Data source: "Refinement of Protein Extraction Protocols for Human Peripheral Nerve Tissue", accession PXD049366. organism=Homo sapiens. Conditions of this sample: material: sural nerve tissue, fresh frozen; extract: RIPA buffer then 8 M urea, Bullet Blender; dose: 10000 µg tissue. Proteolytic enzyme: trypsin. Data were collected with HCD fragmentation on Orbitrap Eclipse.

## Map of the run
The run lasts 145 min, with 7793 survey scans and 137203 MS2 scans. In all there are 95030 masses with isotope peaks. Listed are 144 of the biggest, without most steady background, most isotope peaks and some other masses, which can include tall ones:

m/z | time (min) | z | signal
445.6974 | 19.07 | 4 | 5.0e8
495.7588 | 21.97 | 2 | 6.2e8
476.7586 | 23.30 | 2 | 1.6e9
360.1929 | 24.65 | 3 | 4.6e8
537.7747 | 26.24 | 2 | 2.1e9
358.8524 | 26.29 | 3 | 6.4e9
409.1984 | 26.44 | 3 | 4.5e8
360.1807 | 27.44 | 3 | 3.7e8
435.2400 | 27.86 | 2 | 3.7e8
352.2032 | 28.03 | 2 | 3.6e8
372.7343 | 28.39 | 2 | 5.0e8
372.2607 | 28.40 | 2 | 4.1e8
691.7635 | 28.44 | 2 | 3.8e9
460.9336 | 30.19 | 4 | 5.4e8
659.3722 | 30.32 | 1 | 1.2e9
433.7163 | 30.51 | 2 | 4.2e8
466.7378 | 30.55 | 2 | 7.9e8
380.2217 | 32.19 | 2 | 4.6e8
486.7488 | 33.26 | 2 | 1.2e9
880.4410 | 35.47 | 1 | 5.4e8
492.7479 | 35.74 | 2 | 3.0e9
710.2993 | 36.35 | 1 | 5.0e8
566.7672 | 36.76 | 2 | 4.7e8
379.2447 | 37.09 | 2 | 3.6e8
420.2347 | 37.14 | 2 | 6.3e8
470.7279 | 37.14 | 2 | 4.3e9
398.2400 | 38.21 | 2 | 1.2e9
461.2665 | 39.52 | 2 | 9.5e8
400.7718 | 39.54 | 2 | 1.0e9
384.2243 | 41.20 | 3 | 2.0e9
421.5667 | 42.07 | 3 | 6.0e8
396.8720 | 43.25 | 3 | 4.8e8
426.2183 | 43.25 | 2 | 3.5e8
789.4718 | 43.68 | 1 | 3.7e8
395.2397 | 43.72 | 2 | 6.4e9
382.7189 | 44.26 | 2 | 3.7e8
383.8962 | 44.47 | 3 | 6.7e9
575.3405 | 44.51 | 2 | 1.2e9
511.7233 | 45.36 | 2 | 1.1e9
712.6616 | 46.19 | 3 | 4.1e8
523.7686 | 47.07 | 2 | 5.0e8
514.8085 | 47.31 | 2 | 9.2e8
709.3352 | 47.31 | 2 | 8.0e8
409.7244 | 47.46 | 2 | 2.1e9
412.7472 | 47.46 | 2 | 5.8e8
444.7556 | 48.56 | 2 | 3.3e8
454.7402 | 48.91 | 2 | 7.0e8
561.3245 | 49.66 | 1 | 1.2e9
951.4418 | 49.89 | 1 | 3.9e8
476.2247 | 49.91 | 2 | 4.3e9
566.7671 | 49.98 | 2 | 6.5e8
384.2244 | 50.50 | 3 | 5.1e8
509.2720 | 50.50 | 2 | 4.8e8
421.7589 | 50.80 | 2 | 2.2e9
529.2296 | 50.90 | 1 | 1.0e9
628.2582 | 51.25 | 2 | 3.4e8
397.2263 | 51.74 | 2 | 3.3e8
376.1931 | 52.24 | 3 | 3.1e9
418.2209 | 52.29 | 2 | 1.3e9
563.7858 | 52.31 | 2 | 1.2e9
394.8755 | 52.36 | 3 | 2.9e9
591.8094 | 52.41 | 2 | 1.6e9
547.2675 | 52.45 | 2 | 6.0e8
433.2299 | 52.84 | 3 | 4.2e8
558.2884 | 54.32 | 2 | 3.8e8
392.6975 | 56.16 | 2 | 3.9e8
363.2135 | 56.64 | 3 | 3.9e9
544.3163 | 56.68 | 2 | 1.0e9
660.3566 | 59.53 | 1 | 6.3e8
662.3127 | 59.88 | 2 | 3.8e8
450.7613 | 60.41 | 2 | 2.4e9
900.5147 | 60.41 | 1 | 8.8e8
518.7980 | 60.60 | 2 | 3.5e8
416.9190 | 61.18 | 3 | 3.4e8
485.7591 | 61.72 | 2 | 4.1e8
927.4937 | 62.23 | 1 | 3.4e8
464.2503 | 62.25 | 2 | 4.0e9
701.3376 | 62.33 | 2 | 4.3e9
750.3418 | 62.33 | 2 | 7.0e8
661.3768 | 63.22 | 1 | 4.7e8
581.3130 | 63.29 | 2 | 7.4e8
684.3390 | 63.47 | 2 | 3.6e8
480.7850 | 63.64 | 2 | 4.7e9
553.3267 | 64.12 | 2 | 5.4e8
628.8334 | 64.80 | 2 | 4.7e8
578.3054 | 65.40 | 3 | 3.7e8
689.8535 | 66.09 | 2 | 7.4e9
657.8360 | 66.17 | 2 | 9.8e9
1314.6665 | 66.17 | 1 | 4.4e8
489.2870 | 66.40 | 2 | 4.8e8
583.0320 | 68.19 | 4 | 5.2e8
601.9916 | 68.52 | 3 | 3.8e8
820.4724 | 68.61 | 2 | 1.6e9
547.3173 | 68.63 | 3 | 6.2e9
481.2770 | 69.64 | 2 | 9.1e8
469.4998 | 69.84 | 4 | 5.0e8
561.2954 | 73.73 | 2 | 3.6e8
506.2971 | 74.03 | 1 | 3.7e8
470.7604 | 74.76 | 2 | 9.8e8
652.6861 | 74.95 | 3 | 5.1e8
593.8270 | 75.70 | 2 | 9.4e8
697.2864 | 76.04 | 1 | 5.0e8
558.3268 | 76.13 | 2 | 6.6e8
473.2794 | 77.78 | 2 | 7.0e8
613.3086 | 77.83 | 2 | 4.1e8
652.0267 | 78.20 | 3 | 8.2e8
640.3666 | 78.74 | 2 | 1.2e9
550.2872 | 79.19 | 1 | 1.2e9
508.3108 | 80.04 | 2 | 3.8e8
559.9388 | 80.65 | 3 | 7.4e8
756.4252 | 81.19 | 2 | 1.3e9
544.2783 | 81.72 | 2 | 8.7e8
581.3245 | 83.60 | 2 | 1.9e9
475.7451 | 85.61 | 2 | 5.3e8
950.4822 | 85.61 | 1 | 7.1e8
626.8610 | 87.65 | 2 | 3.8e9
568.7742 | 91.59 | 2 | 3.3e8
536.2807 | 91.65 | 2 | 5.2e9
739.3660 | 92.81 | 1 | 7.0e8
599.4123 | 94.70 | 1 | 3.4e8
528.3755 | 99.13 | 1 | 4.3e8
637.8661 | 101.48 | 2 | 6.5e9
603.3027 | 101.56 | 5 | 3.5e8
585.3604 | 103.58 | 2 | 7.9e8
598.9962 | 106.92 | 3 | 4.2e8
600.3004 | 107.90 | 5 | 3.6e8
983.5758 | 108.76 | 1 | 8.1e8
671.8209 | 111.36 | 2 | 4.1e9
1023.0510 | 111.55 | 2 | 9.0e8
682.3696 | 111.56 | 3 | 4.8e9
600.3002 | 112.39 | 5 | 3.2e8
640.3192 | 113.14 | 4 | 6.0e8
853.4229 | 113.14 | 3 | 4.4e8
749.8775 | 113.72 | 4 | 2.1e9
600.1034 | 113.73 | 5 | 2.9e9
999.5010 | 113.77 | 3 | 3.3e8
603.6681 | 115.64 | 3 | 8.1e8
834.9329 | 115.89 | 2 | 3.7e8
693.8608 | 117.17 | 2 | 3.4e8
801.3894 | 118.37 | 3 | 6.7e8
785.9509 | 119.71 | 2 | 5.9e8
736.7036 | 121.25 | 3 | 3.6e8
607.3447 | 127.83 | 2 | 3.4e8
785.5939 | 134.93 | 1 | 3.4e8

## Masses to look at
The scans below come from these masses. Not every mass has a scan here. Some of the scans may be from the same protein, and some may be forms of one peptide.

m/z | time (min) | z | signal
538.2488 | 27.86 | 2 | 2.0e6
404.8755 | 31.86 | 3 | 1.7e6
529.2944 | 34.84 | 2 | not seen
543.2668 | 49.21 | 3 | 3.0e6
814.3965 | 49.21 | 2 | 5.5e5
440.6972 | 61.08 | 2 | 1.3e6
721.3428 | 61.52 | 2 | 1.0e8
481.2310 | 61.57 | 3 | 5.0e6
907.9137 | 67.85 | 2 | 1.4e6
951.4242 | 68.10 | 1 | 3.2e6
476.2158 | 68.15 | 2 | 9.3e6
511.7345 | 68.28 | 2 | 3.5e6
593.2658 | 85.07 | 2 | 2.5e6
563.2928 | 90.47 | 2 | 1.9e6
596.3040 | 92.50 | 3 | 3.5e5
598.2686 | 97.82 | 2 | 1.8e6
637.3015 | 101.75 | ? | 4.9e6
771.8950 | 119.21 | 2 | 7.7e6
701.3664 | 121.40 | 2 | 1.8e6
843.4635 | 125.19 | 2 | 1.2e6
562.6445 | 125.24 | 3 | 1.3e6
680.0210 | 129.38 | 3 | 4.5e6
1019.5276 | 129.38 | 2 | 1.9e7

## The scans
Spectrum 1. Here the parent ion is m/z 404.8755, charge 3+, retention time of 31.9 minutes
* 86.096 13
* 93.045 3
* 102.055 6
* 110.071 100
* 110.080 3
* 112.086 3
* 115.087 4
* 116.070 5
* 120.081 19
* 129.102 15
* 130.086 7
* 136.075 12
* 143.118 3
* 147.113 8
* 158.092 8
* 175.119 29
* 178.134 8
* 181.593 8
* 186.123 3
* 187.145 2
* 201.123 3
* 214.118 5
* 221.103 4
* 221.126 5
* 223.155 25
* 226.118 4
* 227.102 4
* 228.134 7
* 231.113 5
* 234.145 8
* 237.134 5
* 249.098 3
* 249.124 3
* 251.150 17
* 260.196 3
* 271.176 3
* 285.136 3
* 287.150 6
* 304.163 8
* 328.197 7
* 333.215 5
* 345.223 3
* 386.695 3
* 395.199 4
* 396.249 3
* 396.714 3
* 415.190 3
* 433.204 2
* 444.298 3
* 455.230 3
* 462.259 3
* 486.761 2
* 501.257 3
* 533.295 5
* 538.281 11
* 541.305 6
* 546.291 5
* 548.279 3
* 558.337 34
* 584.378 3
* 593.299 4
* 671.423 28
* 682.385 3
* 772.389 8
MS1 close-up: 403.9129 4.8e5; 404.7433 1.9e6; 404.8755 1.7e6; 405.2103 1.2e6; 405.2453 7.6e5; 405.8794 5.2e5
Assignment: HFRPELEER
Posterior probability: 99%
Labelled peaks: y1 (175.119), y2 (304.163), y3 (433.204), y4 (546.291), y6 (772.389), y6++ (386.695), b2 (285.136), b4 (538.281), b7++ (455.230), y1-NH3 (158.092), y3-H2O (415.190), int. PE (227.102), immonium L/I (86.096), immonium E (102.055), immonium H (110.071), immonium R-NH3 (112.086), immonium F (120.081)

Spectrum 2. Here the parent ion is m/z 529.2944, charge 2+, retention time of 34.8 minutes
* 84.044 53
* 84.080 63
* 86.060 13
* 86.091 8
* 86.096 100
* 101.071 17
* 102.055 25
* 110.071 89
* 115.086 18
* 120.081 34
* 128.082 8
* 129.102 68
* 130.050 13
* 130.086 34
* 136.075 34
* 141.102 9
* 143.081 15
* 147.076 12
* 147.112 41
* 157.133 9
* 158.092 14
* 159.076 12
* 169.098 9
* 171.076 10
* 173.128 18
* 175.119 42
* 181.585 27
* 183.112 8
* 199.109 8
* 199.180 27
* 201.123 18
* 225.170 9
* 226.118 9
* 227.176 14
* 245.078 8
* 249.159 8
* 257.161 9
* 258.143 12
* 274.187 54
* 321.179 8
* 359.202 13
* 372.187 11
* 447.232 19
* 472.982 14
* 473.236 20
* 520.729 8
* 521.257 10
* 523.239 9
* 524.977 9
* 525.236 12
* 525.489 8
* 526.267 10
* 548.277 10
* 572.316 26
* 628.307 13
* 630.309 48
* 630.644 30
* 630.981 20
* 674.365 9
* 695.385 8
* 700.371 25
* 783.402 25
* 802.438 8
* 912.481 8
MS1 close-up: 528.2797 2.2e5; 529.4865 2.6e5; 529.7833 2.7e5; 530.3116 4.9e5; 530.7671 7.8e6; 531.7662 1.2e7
Assignment: unassigned

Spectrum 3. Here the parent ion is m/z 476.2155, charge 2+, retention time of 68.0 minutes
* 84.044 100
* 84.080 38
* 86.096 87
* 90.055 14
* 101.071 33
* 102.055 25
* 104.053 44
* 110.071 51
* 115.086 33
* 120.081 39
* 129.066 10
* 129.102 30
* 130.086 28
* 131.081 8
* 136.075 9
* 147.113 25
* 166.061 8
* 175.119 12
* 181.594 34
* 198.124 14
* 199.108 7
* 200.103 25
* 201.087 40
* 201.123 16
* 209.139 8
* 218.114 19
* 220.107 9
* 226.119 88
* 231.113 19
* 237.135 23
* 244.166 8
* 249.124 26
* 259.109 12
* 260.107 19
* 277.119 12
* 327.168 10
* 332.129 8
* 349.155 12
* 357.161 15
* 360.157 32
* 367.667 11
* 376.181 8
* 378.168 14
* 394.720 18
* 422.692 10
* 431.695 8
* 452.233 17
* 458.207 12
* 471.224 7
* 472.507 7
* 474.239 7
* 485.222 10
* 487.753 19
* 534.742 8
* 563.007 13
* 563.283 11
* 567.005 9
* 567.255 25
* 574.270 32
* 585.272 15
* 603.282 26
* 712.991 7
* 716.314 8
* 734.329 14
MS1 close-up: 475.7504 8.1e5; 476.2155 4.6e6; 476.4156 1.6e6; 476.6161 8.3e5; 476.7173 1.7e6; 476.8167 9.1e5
Assignment: EFTPQMQA
Posterior probability: 98%
Labelled peaks: y1 (90.055), y2 (218.114), y3 (349.155), y5 (574.270), b2 (277.119), b3 (378.168), b5 (603.282), b6 (734.329), y2-H2O (200.103), y2-NH3 (201.087), y3-NH3 (332.129), b2-H2O (259.109), b3-H2O (360.157), b5-H2O (585.272), b6-H2O (716.314), a1 (102.055), a2 (249.124), int. TPQ (327.168), int. PQM (357.161), int. TPQM (458.207), int. FTPQ (474.239), int. PQMQ (485.222), immonium E-H2O (84.044), immonium Q (101.071), immonium M (104.053), immonium F (120.081)

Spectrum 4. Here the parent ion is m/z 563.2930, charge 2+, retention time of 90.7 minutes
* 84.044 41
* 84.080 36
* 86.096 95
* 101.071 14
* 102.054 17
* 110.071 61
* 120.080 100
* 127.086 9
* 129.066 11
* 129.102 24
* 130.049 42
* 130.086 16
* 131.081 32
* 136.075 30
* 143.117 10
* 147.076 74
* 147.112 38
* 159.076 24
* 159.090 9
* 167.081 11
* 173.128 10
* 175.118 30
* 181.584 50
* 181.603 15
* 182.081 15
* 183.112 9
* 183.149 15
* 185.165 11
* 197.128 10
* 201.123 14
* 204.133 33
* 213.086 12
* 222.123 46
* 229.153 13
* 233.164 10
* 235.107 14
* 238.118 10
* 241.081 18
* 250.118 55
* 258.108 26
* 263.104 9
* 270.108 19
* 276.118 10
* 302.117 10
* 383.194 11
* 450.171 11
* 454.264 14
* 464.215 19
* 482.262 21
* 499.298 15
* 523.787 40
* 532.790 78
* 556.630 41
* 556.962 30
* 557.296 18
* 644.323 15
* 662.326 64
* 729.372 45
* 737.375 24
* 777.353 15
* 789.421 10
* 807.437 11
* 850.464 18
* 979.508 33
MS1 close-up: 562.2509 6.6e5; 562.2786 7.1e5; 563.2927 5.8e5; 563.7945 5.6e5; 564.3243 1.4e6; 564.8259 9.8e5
Assignment: VPDGLPSALEQ
Posterior probability: 99%
Labelled peaks: y1 (147.076), y2 (276.118), y6 (644.323), b2 (197.128), b5 (482.262), b8 (737.375), b9 (850.464), b10 (979.508), y1-H2O (129.066), y1-NH3 (130.049), y2-H2O (258.108), a5 (454.264), int. PDG (270.108), int. PDGL (383.194), immonium E-H2O (84.044), immonium L/I (86.096), immonium Q (101.071), immonium E (102.054)

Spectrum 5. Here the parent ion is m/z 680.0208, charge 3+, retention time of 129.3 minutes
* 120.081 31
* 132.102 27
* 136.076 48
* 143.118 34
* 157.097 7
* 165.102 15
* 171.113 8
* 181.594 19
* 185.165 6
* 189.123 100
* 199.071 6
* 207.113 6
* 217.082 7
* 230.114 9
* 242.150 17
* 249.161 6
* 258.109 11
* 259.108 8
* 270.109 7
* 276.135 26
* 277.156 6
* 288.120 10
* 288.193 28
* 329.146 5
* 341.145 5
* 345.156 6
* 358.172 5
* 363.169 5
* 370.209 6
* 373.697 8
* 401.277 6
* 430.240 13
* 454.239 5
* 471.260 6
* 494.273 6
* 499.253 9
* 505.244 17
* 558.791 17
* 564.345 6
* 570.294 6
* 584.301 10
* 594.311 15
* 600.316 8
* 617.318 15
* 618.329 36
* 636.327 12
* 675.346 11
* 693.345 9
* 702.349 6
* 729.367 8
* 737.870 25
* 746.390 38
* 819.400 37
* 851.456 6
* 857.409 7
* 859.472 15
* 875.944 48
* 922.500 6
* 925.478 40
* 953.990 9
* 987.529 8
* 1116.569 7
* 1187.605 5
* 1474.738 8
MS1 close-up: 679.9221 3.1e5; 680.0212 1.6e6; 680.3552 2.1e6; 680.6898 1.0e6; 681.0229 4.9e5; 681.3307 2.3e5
Assignment: FQSAAIGALQEASEAYLVGL
Posterior probability: 99%
Labelled peaks: y1 (132.102), y2 (189.123), y3 (288.193), y4 (401.277), y5 (564.345), y8 (851.456), y9 (922.500), b2 (276.135), b3 (363.169), b5 (505.244), b6 (618.329), b7 (675.346), b8 (746.390), b9 (859.472), b10 (987.529), b11 (1116.569), b12 (1187.605), b15 (1474.738), y2-H2O (171.113), b2-NH3 (259.108), b3-H2O (345.156), b6-H2O (600.316), b8-NH3 (729.367), int. VG (157.097), int. SE-H2O (199.071), int. SE (217.082), int. SAA (230.114), int. LQ (242.150), int. YL-CO (249.161), int. QE (258.109), int. EAS-H2O (270.109), int. YL (277.156), int. EAS (288.120), int. QEA (329.146), int. QSAA (358.172), int. GALQ (370.209), immonium F (120.081), immonium Y (136.076)

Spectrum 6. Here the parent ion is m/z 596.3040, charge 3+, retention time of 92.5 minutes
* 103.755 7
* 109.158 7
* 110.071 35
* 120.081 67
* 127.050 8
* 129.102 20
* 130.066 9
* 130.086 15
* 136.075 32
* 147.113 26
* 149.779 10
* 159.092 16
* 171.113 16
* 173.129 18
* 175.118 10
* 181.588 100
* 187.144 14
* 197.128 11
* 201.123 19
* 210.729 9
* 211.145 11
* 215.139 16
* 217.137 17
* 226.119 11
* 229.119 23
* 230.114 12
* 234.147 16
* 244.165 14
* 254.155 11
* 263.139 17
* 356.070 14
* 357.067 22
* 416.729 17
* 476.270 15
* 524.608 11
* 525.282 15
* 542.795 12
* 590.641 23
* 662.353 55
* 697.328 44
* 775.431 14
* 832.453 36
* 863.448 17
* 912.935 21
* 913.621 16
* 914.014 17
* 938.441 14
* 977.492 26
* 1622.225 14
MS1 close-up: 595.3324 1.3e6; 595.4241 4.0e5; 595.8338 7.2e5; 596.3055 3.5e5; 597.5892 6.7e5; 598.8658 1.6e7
Assignment: GDARPAEIDSLWEISK
Posterior probability: 90%
Labelled peaks: y1 (147.113), y2 (234.147), y4 (476.270), y5 (662.353), y6 (775.431), y8 (977.492), b7 (697.328), y1-H2O (129.102), y1-NH3 (130.086), immonium W (159.092)

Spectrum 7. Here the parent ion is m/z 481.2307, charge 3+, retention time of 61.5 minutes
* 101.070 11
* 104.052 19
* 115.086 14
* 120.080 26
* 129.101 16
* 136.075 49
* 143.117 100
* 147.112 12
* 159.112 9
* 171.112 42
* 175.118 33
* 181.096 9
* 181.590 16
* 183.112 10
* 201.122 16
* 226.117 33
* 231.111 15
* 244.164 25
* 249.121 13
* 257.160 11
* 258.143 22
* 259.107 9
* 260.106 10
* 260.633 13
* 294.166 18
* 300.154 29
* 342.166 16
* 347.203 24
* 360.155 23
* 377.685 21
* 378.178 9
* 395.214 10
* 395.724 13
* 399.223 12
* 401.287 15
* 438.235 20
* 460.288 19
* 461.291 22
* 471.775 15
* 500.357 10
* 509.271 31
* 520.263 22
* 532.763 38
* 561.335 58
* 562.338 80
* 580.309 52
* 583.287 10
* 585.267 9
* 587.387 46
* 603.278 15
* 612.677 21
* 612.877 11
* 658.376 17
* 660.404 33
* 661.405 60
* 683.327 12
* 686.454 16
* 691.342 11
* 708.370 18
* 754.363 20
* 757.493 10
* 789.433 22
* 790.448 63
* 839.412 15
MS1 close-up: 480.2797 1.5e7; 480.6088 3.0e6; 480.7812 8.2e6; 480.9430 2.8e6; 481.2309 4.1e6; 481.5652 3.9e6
Against scan 3, this peptide measures about 490.25 Da heavier. Shared peaks include that scan's b5. Shifted by that mass: scan 3's y1 to 580.309 (y5 here), y2 to 708.370 (y6 here), y3 to 839.412 (y7 here).
Assignment: EFTPQMQAAYQK
Posterior probability: 99%
Labelled peaks: y1 (147.112), y3 (438.235), y4 (509.271), y5 (580.309), y6 (708.370), y7 (839.412), y9++ (532.763), y10++ (583.287), b5 (603.278), y1-H2O (129.101), y2-H2O (257.160), y2-NH3 (258.143), y6-NH3 (691.342), b2-H2O (259.107), b3-H2O (360.155), b5-H2O (585.267), a2 (249.121), immonium Q (101.070), immonium M (104.052), immonium F (120.080), immonium Y (136.075)
Apparently also in the isolation window: RHPEYAVSVLLR (3+, m/z 480.61): y1 (175.118), b2 (294.166), y3 (401.287), y4 (500.357), b4 (520.263), y5 (587.387), b5 (683.327), y6 (686.454), b6 (754.363), y7 (757.493)

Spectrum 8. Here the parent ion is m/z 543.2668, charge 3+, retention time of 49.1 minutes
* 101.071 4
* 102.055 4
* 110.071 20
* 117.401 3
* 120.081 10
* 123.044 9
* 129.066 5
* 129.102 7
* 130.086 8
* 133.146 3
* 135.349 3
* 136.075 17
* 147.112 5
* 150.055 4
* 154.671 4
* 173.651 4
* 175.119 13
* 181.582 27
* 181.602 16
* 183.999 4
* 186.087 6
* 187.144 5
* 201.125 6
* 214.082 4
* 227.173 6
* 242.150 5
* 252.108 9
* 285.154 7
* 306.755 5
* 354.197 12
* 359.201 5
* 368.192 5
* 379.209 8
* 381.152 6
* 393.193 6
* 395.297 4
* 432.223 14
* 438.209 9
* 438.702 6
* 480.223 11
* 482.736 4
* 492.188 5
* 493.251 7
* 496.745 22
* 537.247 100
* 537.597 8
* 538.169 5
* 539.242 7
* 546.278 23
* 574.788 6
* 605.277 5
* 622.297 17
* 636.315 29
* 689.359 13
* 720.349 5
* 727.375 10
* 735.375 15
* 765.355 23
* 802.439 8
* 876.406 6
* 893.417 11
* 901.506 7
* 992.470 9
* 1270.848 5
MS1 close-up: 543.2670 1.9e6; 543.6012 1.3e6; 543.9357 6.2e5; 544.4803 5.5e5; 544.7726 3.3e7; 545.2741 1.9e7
Assignment: LQHNEIQEVGSSMR
Posterior probability: 99%
Labelled peaks: y1 (175.119), y3 (393.193), y4 (480.223), y5 (537.247), y6 (636.315), y7 (765.355), y8 (893.417), b2 (242.150), b3 (379.209), b4 (493.251), b5 (622.297), b6 (735.375), b6++ (368.192), b7++ (432.223), b8 (992.470), b8++ (496.745), b9++ (546.278), b10++ (574.788), y8-H2O++ (438.209), y8-NH3++ (438.702), b5-NH3 (605.277), p-NH3+++ (537.597), int. HN (252.108), int. HNE (381.152), immonium Q (101.071), immonium E (102.055), immonium H (110.071)

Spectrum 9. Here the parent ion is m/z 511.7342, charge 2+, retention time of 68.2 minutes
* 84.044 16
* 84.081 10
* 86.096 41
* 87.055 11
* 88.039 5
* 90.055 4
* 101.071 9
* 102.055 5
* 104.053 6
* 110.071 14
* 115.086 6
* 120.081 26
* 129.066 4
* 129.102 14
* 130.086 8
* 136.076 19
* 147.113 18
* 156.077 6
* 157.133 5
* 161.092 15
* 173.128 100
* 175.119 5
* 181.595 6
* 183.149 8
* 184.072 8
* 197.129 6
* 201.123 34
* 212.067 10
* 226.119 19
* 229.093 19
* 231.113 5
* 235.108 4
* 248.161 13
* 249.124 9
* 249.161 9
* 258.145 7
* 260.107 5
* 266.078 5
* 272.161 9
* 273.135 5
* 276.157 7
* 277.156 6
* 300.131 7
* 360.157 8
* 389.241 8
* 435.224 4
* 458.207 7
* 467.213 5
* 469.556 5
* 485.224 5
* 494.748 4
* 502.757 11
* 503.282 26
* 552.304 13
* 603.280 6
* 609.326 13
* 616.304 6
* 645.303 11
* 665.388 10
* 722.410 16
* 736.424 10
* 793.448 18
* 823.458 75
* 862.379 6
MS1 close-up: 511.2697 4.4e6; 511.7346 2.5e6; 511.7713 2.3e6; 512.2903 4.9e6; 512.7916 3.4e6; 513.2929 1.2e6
Compared with scan 3, this peptide measures about 71.04 Da heavier. The peaks in common include scan 3's b5 and y1. Moved by the same mass: scan 3's y5 to 645.303 (y6 here).
Assignment: EFTPQMQAA
Posterior probability: 60%
Labelled peaks: y1 (90.055), y2 (161.092), y6 (645.303), b5 (603.280), b7 (862.379), b3-H2O (360.157), a1 (102.055), a2 (249.124), immonium E-H2O (84.044), immonium Q (101.071), immonium M (104.053), immonium F (120.081)

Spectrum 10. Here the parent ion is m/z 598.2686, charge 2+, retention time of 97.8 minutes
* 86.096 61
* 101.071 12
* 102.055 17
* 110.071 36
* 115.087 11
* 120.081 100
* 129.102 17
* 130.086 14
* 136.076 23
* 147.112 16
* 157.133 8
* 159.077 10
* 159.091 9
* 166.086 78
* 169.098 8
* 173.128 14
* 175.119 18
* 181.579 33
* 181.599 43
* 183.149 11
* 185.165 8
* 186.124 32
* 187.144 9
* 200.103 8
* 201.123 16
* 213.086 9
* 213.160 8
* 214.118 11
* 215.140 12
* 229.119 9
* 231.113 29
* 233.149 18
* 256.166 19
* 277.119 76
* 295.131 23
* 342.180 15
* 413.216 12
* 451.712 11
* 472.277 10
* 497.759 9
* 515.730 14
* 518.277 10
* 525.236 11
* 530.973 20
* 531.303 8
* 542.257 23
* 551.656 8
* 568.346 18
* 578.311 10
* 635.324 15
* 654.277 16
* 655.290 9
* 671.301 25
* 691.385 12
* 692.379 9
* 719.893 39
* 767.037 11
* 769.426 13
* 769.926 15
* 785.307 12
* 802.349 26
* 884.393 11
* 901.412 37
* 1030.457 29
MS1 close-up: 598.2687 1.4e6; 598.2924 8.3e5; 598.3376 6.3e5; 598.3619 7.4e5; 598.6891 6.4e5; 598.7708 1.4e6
Assignment: NVQAEEMVEF
Posterior probability: 99%
Labelled peaks: y1 (166.086), y2 (295.131), y4 (525.236), y5 (654.277), b2 (214.118), b3 (342.180), b4 (413.216), b5 (542.257), b6 (671.301), b7 (802.349), b8 (901.412), b9 (1030.457), y2-H2O (277.119), b7-NH3 (785.307), b8-NH3 (884.393), a2 (186.124), int. QA (200.103), int. VE-CO (201.123), int. VE (229.119), immonium Q (101.071), immonium E (102.055), immonium F (120.081)

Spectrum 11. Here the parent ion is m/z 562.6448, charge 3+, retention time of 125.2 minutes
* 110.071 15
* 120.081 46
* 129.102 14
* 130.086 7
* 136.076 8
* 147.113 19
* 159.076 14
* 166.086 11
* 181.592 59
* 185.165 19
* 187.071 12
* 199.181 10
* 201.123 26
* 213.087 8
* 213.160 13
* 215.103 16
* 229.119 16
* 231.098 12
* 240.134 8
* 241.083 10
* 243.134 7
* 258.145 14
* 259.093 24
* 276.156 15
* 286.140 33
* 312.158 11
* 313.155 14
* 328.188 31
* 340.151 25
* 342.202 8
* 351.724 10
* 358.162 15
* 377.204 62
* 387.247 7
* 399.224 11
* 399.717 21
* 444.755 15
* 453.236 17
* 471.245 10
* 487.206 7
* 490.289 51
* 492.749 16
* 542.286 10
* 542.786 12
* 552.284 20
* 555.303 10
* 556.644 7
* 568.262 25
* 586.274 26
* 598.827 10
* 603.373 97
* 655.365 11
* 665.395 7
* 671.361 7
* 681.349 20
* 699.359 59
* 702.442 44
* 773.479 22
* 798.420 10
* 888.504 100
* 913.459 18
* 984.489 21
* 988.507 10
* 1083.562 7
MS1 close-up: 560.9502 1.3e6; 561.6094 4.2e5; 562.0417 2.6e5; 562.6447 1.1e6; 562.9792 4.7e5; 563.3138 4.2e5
Assignment: EEVLDLVDAVILTEK
Posterior probability: 99%
Labelled peaks: y1 (147.113), y2 (276.156), y3 (377.204), y4 (490.289), y5 (603.373), y6 (702.442), y6++ (351.724), y7 (773.479), y7++ (387.247), y8 (888.504), y8++ (444.755), b2 (259.093), b3 (358.162), b4 (471.245), b5 (586.274), b6 (699.359), b7 (798.420), b8 (913.459), b9 (984.489), b10 (1083.562), y1-H2O (129.102), y1-NH3 (130.086), y2-H2O (258.145), b2-H2O (241.083), b3-H2O (340.151), b4-H2O (453.236), b5-H2O (568.262), b6-H2O (681.349), a2 (231.098), a6 (671.361), p-H2O+++ (556.644), int. DA-CO (159.076), int. VL-CO (185.165), int. DA (187.071), int. EV-CO (201.123), int. VL (213.160), int. VD (215.103), int. EV (229.119), int. VDA (286.140), int. VLD (328.188), int. EVL (342.202), int. LVDA (399.224)

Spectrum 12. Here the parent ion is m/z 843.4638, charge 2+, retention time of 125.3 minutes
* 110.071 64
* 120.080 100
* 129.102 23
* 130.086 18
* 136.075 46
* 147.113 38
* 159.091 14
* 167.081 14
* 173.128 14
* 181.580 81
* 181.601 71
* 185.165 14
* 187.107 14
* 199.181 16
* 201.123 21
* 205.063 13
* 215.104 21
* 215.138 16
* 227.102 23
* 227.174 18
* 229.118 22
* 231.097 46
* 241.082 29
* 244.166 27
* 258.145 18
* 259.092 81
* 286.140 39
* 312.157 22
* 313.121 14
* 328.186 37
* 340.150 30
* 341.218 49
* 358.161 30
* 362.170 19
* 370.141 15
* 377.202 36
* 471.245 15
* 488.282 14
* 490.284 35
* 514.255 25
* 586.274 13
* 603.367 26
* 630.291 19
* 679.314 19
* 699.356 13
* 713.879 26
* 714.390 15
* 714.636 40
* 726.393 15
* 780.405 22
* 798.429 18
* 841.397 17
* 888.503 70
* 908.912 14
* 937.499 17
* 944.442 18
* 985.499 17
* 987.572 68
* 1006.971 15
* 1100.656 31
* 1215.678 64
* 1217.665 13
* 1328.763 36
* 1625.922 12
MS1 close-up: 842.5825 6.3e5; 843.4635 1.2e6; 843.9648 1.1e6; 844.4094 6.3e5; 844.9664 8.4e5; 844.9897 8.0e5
The same neutral mass as scan 11, in a different charge state and at about the same time. Recurring here: that scan's b5, b6, b7, y1, y3, y4, y5 and y8.
Assignment: EEVLDLVDAVILTEK
Posterior probability: 99%
Labelled peaks: y1 (147.113), y3 (377.202), y4 (490.284), y5 (603.367), y8 (888.503), y9 (987.572), y10 (1100.656), y11 (1215.678), y12 (1328.763), b2 (259.092), b3 (358.161), b4 (471.245), b5 (586.274), b6 (699.356), b7 (798.429), y1-H2O (129.102), y1-NH3 (130.086), y2-H2O (258.145), b2-H2O (241.082), b3-H2O (340.150), a2 (231.097), int. VDA (286.140), int. VLD (328.186)

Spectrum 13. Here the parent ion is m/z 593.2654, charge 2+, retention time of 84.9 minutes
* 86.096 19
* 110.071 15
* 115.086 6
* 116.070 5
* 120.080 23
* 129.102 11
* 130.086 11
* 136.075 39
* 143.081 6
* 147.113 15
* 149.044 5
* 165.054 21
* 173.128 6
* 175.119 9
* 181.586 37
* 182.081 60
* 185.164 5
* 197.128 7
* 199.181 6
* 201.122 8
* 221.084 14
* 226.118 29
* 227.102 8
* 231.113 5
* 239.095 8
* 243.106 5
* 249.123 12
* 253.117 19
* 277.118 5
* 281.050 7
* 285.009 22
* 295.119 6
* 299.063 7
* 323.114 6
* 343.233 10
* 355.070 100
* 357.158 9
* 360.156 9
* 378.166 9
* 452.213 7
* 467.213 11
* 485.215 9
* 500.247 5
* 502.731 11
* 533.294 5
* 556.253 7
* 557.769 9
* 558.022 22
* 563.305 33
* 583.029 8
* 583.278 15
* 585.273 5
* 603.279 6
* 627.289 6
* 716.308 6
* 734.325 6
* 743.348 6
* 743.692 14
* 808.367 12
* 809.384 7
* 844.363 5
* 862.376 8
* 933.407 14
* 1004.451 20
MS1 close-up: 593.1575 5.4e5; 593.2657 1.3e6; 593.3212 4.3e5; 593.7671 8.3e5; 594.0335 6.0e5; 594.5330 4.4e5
Compared with scan 3, the neutral mass is about 234.10 Da heavier. Shared peaks include scan 3's b2, b3, b5 and b6. Moved by the same mass: scan 3's y2 to 452.213 (y4 here), y5 to 808.367 (y7 here).
Assignment: EFTPQMQAAY
Posterior probability: 99%
Labelled peaks: y1 (182.081), y2 (253.117), y4 (452.213), y7 (808.367), b2 (277.118), b3 (378.166), b5 (603.279), b6 (734.325), b7 (862.376), b8 (933.407), b9 (1004.451), b3-H2O (360.156), b5-H2O (585.273), b6-H2O (716.308), b7-H2O (844.363), a2 (249.123), int. PQM (357.158), int. PQMQ (485.215), int. PQMQA (556.253), int. PQMQAA (627.289), immonium F (120.080), immonium Y (136.075)

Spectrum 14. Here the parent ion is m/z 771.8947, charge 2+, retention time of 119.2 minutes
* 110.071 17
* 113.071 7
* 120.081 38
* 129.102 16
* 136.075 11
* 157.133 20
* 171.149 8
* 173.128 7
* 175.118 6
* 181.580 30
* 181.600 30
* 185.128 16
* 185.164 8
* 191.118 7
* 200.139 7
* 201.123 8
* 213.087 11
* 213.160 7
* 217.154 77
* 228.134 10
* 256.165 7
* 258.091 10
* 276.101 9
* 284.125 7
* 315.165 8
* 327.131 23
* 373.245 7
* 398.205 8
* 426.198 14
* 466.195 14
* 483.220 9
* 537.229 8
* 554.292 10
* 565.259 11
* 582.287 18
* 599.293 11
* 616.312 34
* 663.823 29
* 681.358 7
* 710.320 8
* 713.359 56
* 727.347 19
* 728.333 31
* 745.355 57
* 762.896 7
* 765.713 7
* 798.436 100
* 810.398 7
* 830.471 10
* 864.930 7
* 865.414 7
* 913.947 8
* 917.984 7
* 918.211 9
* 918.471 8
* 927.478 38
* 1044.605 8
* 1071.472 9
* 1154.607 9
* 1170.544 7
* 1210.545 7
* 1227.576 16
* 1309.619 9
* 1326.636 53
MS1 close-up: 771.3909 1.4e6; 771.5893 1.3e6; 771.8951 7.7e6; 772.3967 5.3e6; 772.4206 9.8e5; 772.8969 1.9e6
Assignment: GMSLNLEPDNVGVVV
Posterior probability: 99%
Labelled peaks: y2 (217.154), y4 (373.245), y8 (798.436), y9 (927.478), y11 (1154.607), b3 (276.101), b6 (616.312), b7 (745.355), b10 (1071.472), b11 (1170.544), b12 (1227.576), b13 (1326.636), b3-H2O (258.091), b7-H2O (727.347), b7-NH3 (728.333), b12-NH3 (1210.545), b13-NH3 (1309.619), p-H2O++ (762.896), int. SL-CO (173.128), int. LN-CO (200.139), int. SL (201.123), int. PD (213.087), int. LN (228.134), int. VGV (256.165), int. SLN (315.165), int. PDN (327.131), int. PDNV (426.198), int. PDNVG (483.220), int. PDNVGV (582.287)

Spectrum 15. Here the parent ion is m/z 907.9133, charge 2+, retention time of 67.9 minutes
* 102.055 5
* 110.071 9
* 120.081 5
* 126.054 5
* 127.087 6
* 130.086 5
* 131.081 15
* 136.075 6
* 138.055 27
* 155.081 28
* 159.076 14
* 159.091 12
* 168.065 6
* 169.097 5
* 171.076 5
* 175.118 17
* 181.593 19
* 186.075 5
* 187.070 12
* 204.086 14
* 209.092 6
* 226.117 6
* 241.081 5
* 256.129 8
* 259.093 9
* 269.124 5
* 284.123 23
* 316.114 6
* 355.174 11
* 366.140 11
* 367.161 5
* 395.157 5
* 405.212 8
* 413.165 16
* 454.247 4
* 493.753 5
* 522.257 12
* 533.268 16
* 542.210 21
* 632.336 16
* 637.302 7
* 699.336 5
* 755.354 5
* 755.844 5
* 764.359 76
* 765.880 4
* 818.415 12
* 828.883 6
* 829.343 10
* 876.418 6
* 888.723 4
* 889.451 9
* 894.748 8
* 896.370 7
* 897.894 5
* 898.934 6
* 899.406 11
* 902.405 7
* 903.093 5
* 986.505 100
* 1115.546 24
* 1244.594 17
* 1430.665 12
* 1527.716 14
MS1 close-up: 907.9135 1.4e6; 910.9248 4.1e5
Assignment: SAEPGEEEPAWVQTER
Posterior probability: 99%
Labelled peaks: y1 (175.118), y3 (405.212), y4 (533.268), y5 (632.336), y6 (818.415), y7 (889.451), y8 (986.505), y8++ (493.753), y9 (1115.546), y10 (1244.594), y12 (1430.665), y13 (1527.716), y13++ (764.359), y14++ (828.883), b2 (159.076), y13-H2O++ (755.354), y13-NH3++ (755.844), b4-H2O (367.161), a2 (131.081), p-NH3++ (899.406), int. PG-CO (127.087), int. PG (155.081), int. PA (169.097), int. GE (187.070), int. EE-H2O (241.081), int. EE (259.093), int. EPG (284.123), int. GEE (316.114), int. PAW (355.174), int. EPGE (413.165), int. PAWV (454.247), int. PGEEE (542.210), immonium E (102.055), immonium W (159.091)

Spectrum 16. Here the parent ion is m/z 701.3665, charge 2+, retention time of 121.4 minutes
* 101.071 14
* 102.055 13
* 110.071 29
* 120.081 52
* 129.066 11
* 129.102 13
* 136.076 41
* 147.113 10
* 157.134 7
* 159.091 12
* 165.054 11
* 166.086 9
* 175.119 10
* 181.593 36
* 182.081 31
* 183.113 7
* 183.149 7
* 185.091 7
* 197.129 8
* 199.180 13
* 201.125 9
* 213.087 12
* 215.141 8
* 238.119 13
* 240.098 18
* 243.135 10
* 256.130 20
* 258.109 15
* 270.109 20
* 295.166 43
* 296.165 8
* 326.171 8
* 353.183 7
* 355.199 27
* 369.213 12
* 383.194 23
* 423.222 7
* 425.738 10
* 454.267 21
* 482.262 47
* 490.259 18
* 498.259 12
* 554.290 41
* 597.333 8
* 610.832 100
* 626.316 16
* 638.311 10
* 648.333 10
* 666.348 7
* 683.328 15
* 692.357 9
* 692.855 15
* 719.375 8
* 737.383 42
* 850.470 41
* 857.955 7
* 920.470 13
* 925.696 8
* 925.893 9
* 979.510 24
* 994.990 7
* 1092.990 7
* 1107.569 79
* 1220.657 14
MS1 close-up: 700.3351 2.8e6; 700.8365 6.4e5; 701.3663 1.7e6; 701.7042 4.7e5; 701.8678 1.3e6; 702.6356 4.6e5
Against scan 4, this peptide measures about 276.15 Da heavier. The peaks in common include scan 4's b2, b5, b8, b9 and b10. Moved by the same mass: scan 4's y1 to 423.222 (y3 here), y6 to 920.470 (y8 here).
Assignment: VPDGLPSALEQLY
Posterior probability: 98%
Labelled peaks: y1 (182.081), y2 (295.166), y3 (423.222), y8 (920.470), b2 (197.129), b5 (482.262), b7 (666.348), b8 (737.383), b9 (850.470), b10 (979.510), b11 (1107.569), b12 (1220.657), b7-H2O (648.333), b8-H2O (719.375), a5 (454.267), p-H2O++ (692.357), p-NH3++ (692.855), int. PSA-H2O (238.119), int. PSA (256.130), int. PDG (270.109), int. GLPS (355.199), int. LPSA (369.213), int. PDGL (383.194), int. PSALE (498.259), int. PSALEQ (626.316), immonium Q (101.071), immonium E (102.055), immonium Y (136.076)

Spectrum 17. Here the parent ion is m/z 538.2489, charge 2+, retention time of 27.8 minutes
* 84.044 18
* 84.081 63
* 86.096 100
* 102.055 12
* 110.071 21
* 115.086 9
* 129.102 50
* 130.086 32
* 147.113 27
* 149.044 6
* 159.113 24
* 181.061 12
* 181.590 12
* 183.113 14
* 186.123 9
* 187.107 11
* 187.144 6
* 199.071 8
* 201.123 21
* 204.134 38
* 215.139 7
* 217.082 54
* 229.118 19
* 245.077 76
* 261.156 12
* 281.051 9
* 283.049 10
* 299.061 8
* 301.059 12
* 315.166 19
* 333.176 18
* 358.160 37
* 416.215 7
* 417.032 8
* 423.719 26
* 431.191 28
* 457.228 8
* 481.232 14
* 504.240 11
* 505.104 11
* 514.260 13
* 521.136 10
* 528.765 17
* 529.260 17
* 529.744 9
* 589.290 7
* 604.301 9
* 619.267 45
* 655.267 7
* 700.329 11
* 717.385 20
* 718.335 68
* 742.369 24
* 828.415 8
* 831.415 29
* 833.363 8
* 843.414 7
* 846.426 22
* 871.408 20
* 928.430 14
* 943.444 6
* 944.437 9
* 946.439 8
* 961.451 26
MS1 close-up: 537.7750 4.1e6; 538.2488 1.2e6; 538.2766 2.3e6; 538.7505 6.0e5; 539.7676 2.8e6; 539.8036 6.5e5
Assignment: EDLEAVEDR
Posterior probability: 95%
Labelled peaks: y5 (589.290), y6 (718.335), y7 (831.415), y7++ (416.215), y8 (946.439), b2 (245.077), b3 (358.160), y6-H2O (700.329), y8-H2O (928.430), a1 (102.055), a2 (217.082), p-NH3++ (529.744), immonium E-H2O (84.044), immonium L/I (86.096)
Apparently also in the isolation window: LDELRDEGK (2+, m/z 537.77): y1 (147.113), y2 (204.134), b2 (229.118), y3 (333.176), y5 (604.301), y6 (717.385), b6 (742.369), y7 (846.426), b7 (871.408), y8 (961.451)

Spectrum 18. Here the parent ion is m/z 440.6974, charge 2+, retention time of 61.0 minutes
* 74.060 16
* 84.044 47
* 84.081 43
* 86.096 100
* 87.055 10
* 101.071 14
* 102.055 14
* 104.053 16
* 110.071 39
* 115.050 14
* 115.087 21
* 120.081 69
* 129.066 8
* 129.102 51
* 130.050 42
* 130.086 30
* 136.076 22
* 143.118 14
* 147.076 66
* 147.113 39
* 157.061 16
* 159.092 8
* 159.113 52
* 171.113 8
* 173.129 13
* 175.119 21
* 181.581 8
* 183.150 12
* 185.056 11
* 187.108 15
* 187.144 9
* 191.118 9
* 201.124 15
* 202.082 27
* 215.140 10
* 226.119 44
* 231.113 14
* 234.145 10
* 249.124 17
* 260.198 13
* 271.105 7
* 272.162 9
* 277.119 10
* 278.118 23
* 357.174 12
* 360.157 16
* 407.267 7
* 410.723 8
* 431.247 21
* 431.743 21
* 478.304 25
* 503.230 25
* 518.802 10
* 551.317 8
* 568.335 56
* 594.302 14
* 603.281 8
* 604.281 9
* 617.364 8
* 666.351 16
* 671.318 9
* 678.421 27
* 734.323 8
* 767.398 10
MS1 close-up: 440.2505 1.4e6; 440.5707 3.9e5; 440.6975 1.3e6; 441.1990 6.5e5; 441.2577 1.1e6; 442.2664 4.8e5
Relative to scan 3, this peptide measures about 71.04 Da lighter. The peaks in common include scan 3's b2, b5 and b6. Shifted by that mass: scan 3's y2 to 147.076 (y1 here), y3 to 278.118 (y2 here), y5 to 503.230 (y4 here).
Assignment: EFTPQMQ
Posterior probability: 80%
Close rivals: FETPQMQ (confidence 5%)
Two adjacent residues could be the other way round.
Labelled peaks (top candidate): y1 (147.076), y2 (278.118), y4 (503.230), y5 (604.281), b2 (277.119), b5 (603.281), b6 (734.323), y1-H2O (129.066), y1-NH3 (130.050), b3-H2O (360.157), a1 (102.055), a2 (249.124), immonium T (74.060), immonium E-H2O (84.044), immonium Q (101.071), immonium M (104.053), immonium F (120.081)

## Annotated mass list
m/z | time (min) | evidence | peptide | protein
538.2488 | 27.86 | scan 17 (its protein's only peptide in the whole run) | EDLEAVEDR | CCDC150 (rests on one peptide)
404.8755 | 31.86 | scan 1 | HFRPELEER | NDUFV1
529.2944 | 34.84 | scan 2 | not assigned | -
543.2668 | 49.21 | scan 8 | LQHNEIQEVGSSMR | FMOD
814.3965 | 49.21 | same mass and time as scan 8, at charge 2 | LQHNEIQEVGSSMR | FMOD
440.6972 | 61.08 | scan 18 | EFTPQMQ (uncertain) | HBD (or a close relative), if the peptide is right
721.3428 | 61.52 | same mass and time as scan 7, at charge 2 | EFTPQMQAAYQK | HBD (or a close relative)
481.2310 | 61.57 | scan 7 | EFTPQMQAAYQK | HBD (or a close relative)
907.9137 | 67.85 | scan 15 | SAEPGEEEPAWVQTER | RCN3
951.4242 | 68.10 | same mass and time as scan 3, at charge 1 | EFTPQMQA | HBD (or a close relative)
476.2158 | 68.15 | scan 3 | EFTPQMQA | HBD (or a close relative)
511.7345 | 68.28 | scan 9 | EFTPQMQAA (uncertain) | HBD (or a close relative), if the peptide is right
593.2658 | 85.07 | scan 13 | EFTPQMQAAY | HBD (or a close relative)
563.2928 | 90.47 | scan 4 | VPDGLPSALEQ | FMOD
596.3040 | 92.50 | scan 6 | GDARPAEIDSLWEISK | NDUFV1
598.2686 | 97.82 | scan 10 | NVQAEEMVEF | ATP5F1A
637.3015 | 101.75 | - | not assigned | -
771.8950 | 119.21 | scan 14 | GMSLNLEPDNVGVVV | ATP5F1A
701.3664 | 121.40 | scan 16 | VPDGLPSALEQLY | FMOD
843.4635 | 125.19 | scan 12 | EEVLDLVDAVILTEK | MVP
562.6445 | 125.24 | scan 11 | EEVLDLVDAVILTEK | MVP
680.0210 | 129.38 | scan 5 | FQSAAIGALQEASEAYLVGL | H3-3A
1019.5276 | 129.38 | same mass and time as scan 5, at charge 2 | FQSAAIGALQEASEAYLVGL | H3-3A

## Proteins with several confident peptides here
- Scans 1 and 6: 2 peptides of NADH dehydrogenase [ubiquinone] flavoprotein 1, mitochondrial (NDUFV1, P49821). These scans cover residues 402-417 and 441-449 of its 464 residues.
- Scans 3, 7 and 13: 3 peptides of Hemoglobin subunit delta (HBD, P02042). These scans cover residues 122-133 of its 147 residues. Scans 9 and 18 may belong here too.
- Scans 4, 8 and 16: 3 peptides of Fibromodulin (FMOD, Q06828). These scans cover residues 207-220 and 238-250 of its 376 residues.
- Scans 10 and 14: 2 peptides of ATP synthase F(1) complex subunit alpha, mitochondrial (ATP5F1A, P25705). These scans cover residues 89-98 and 104-118 of its 553 residues.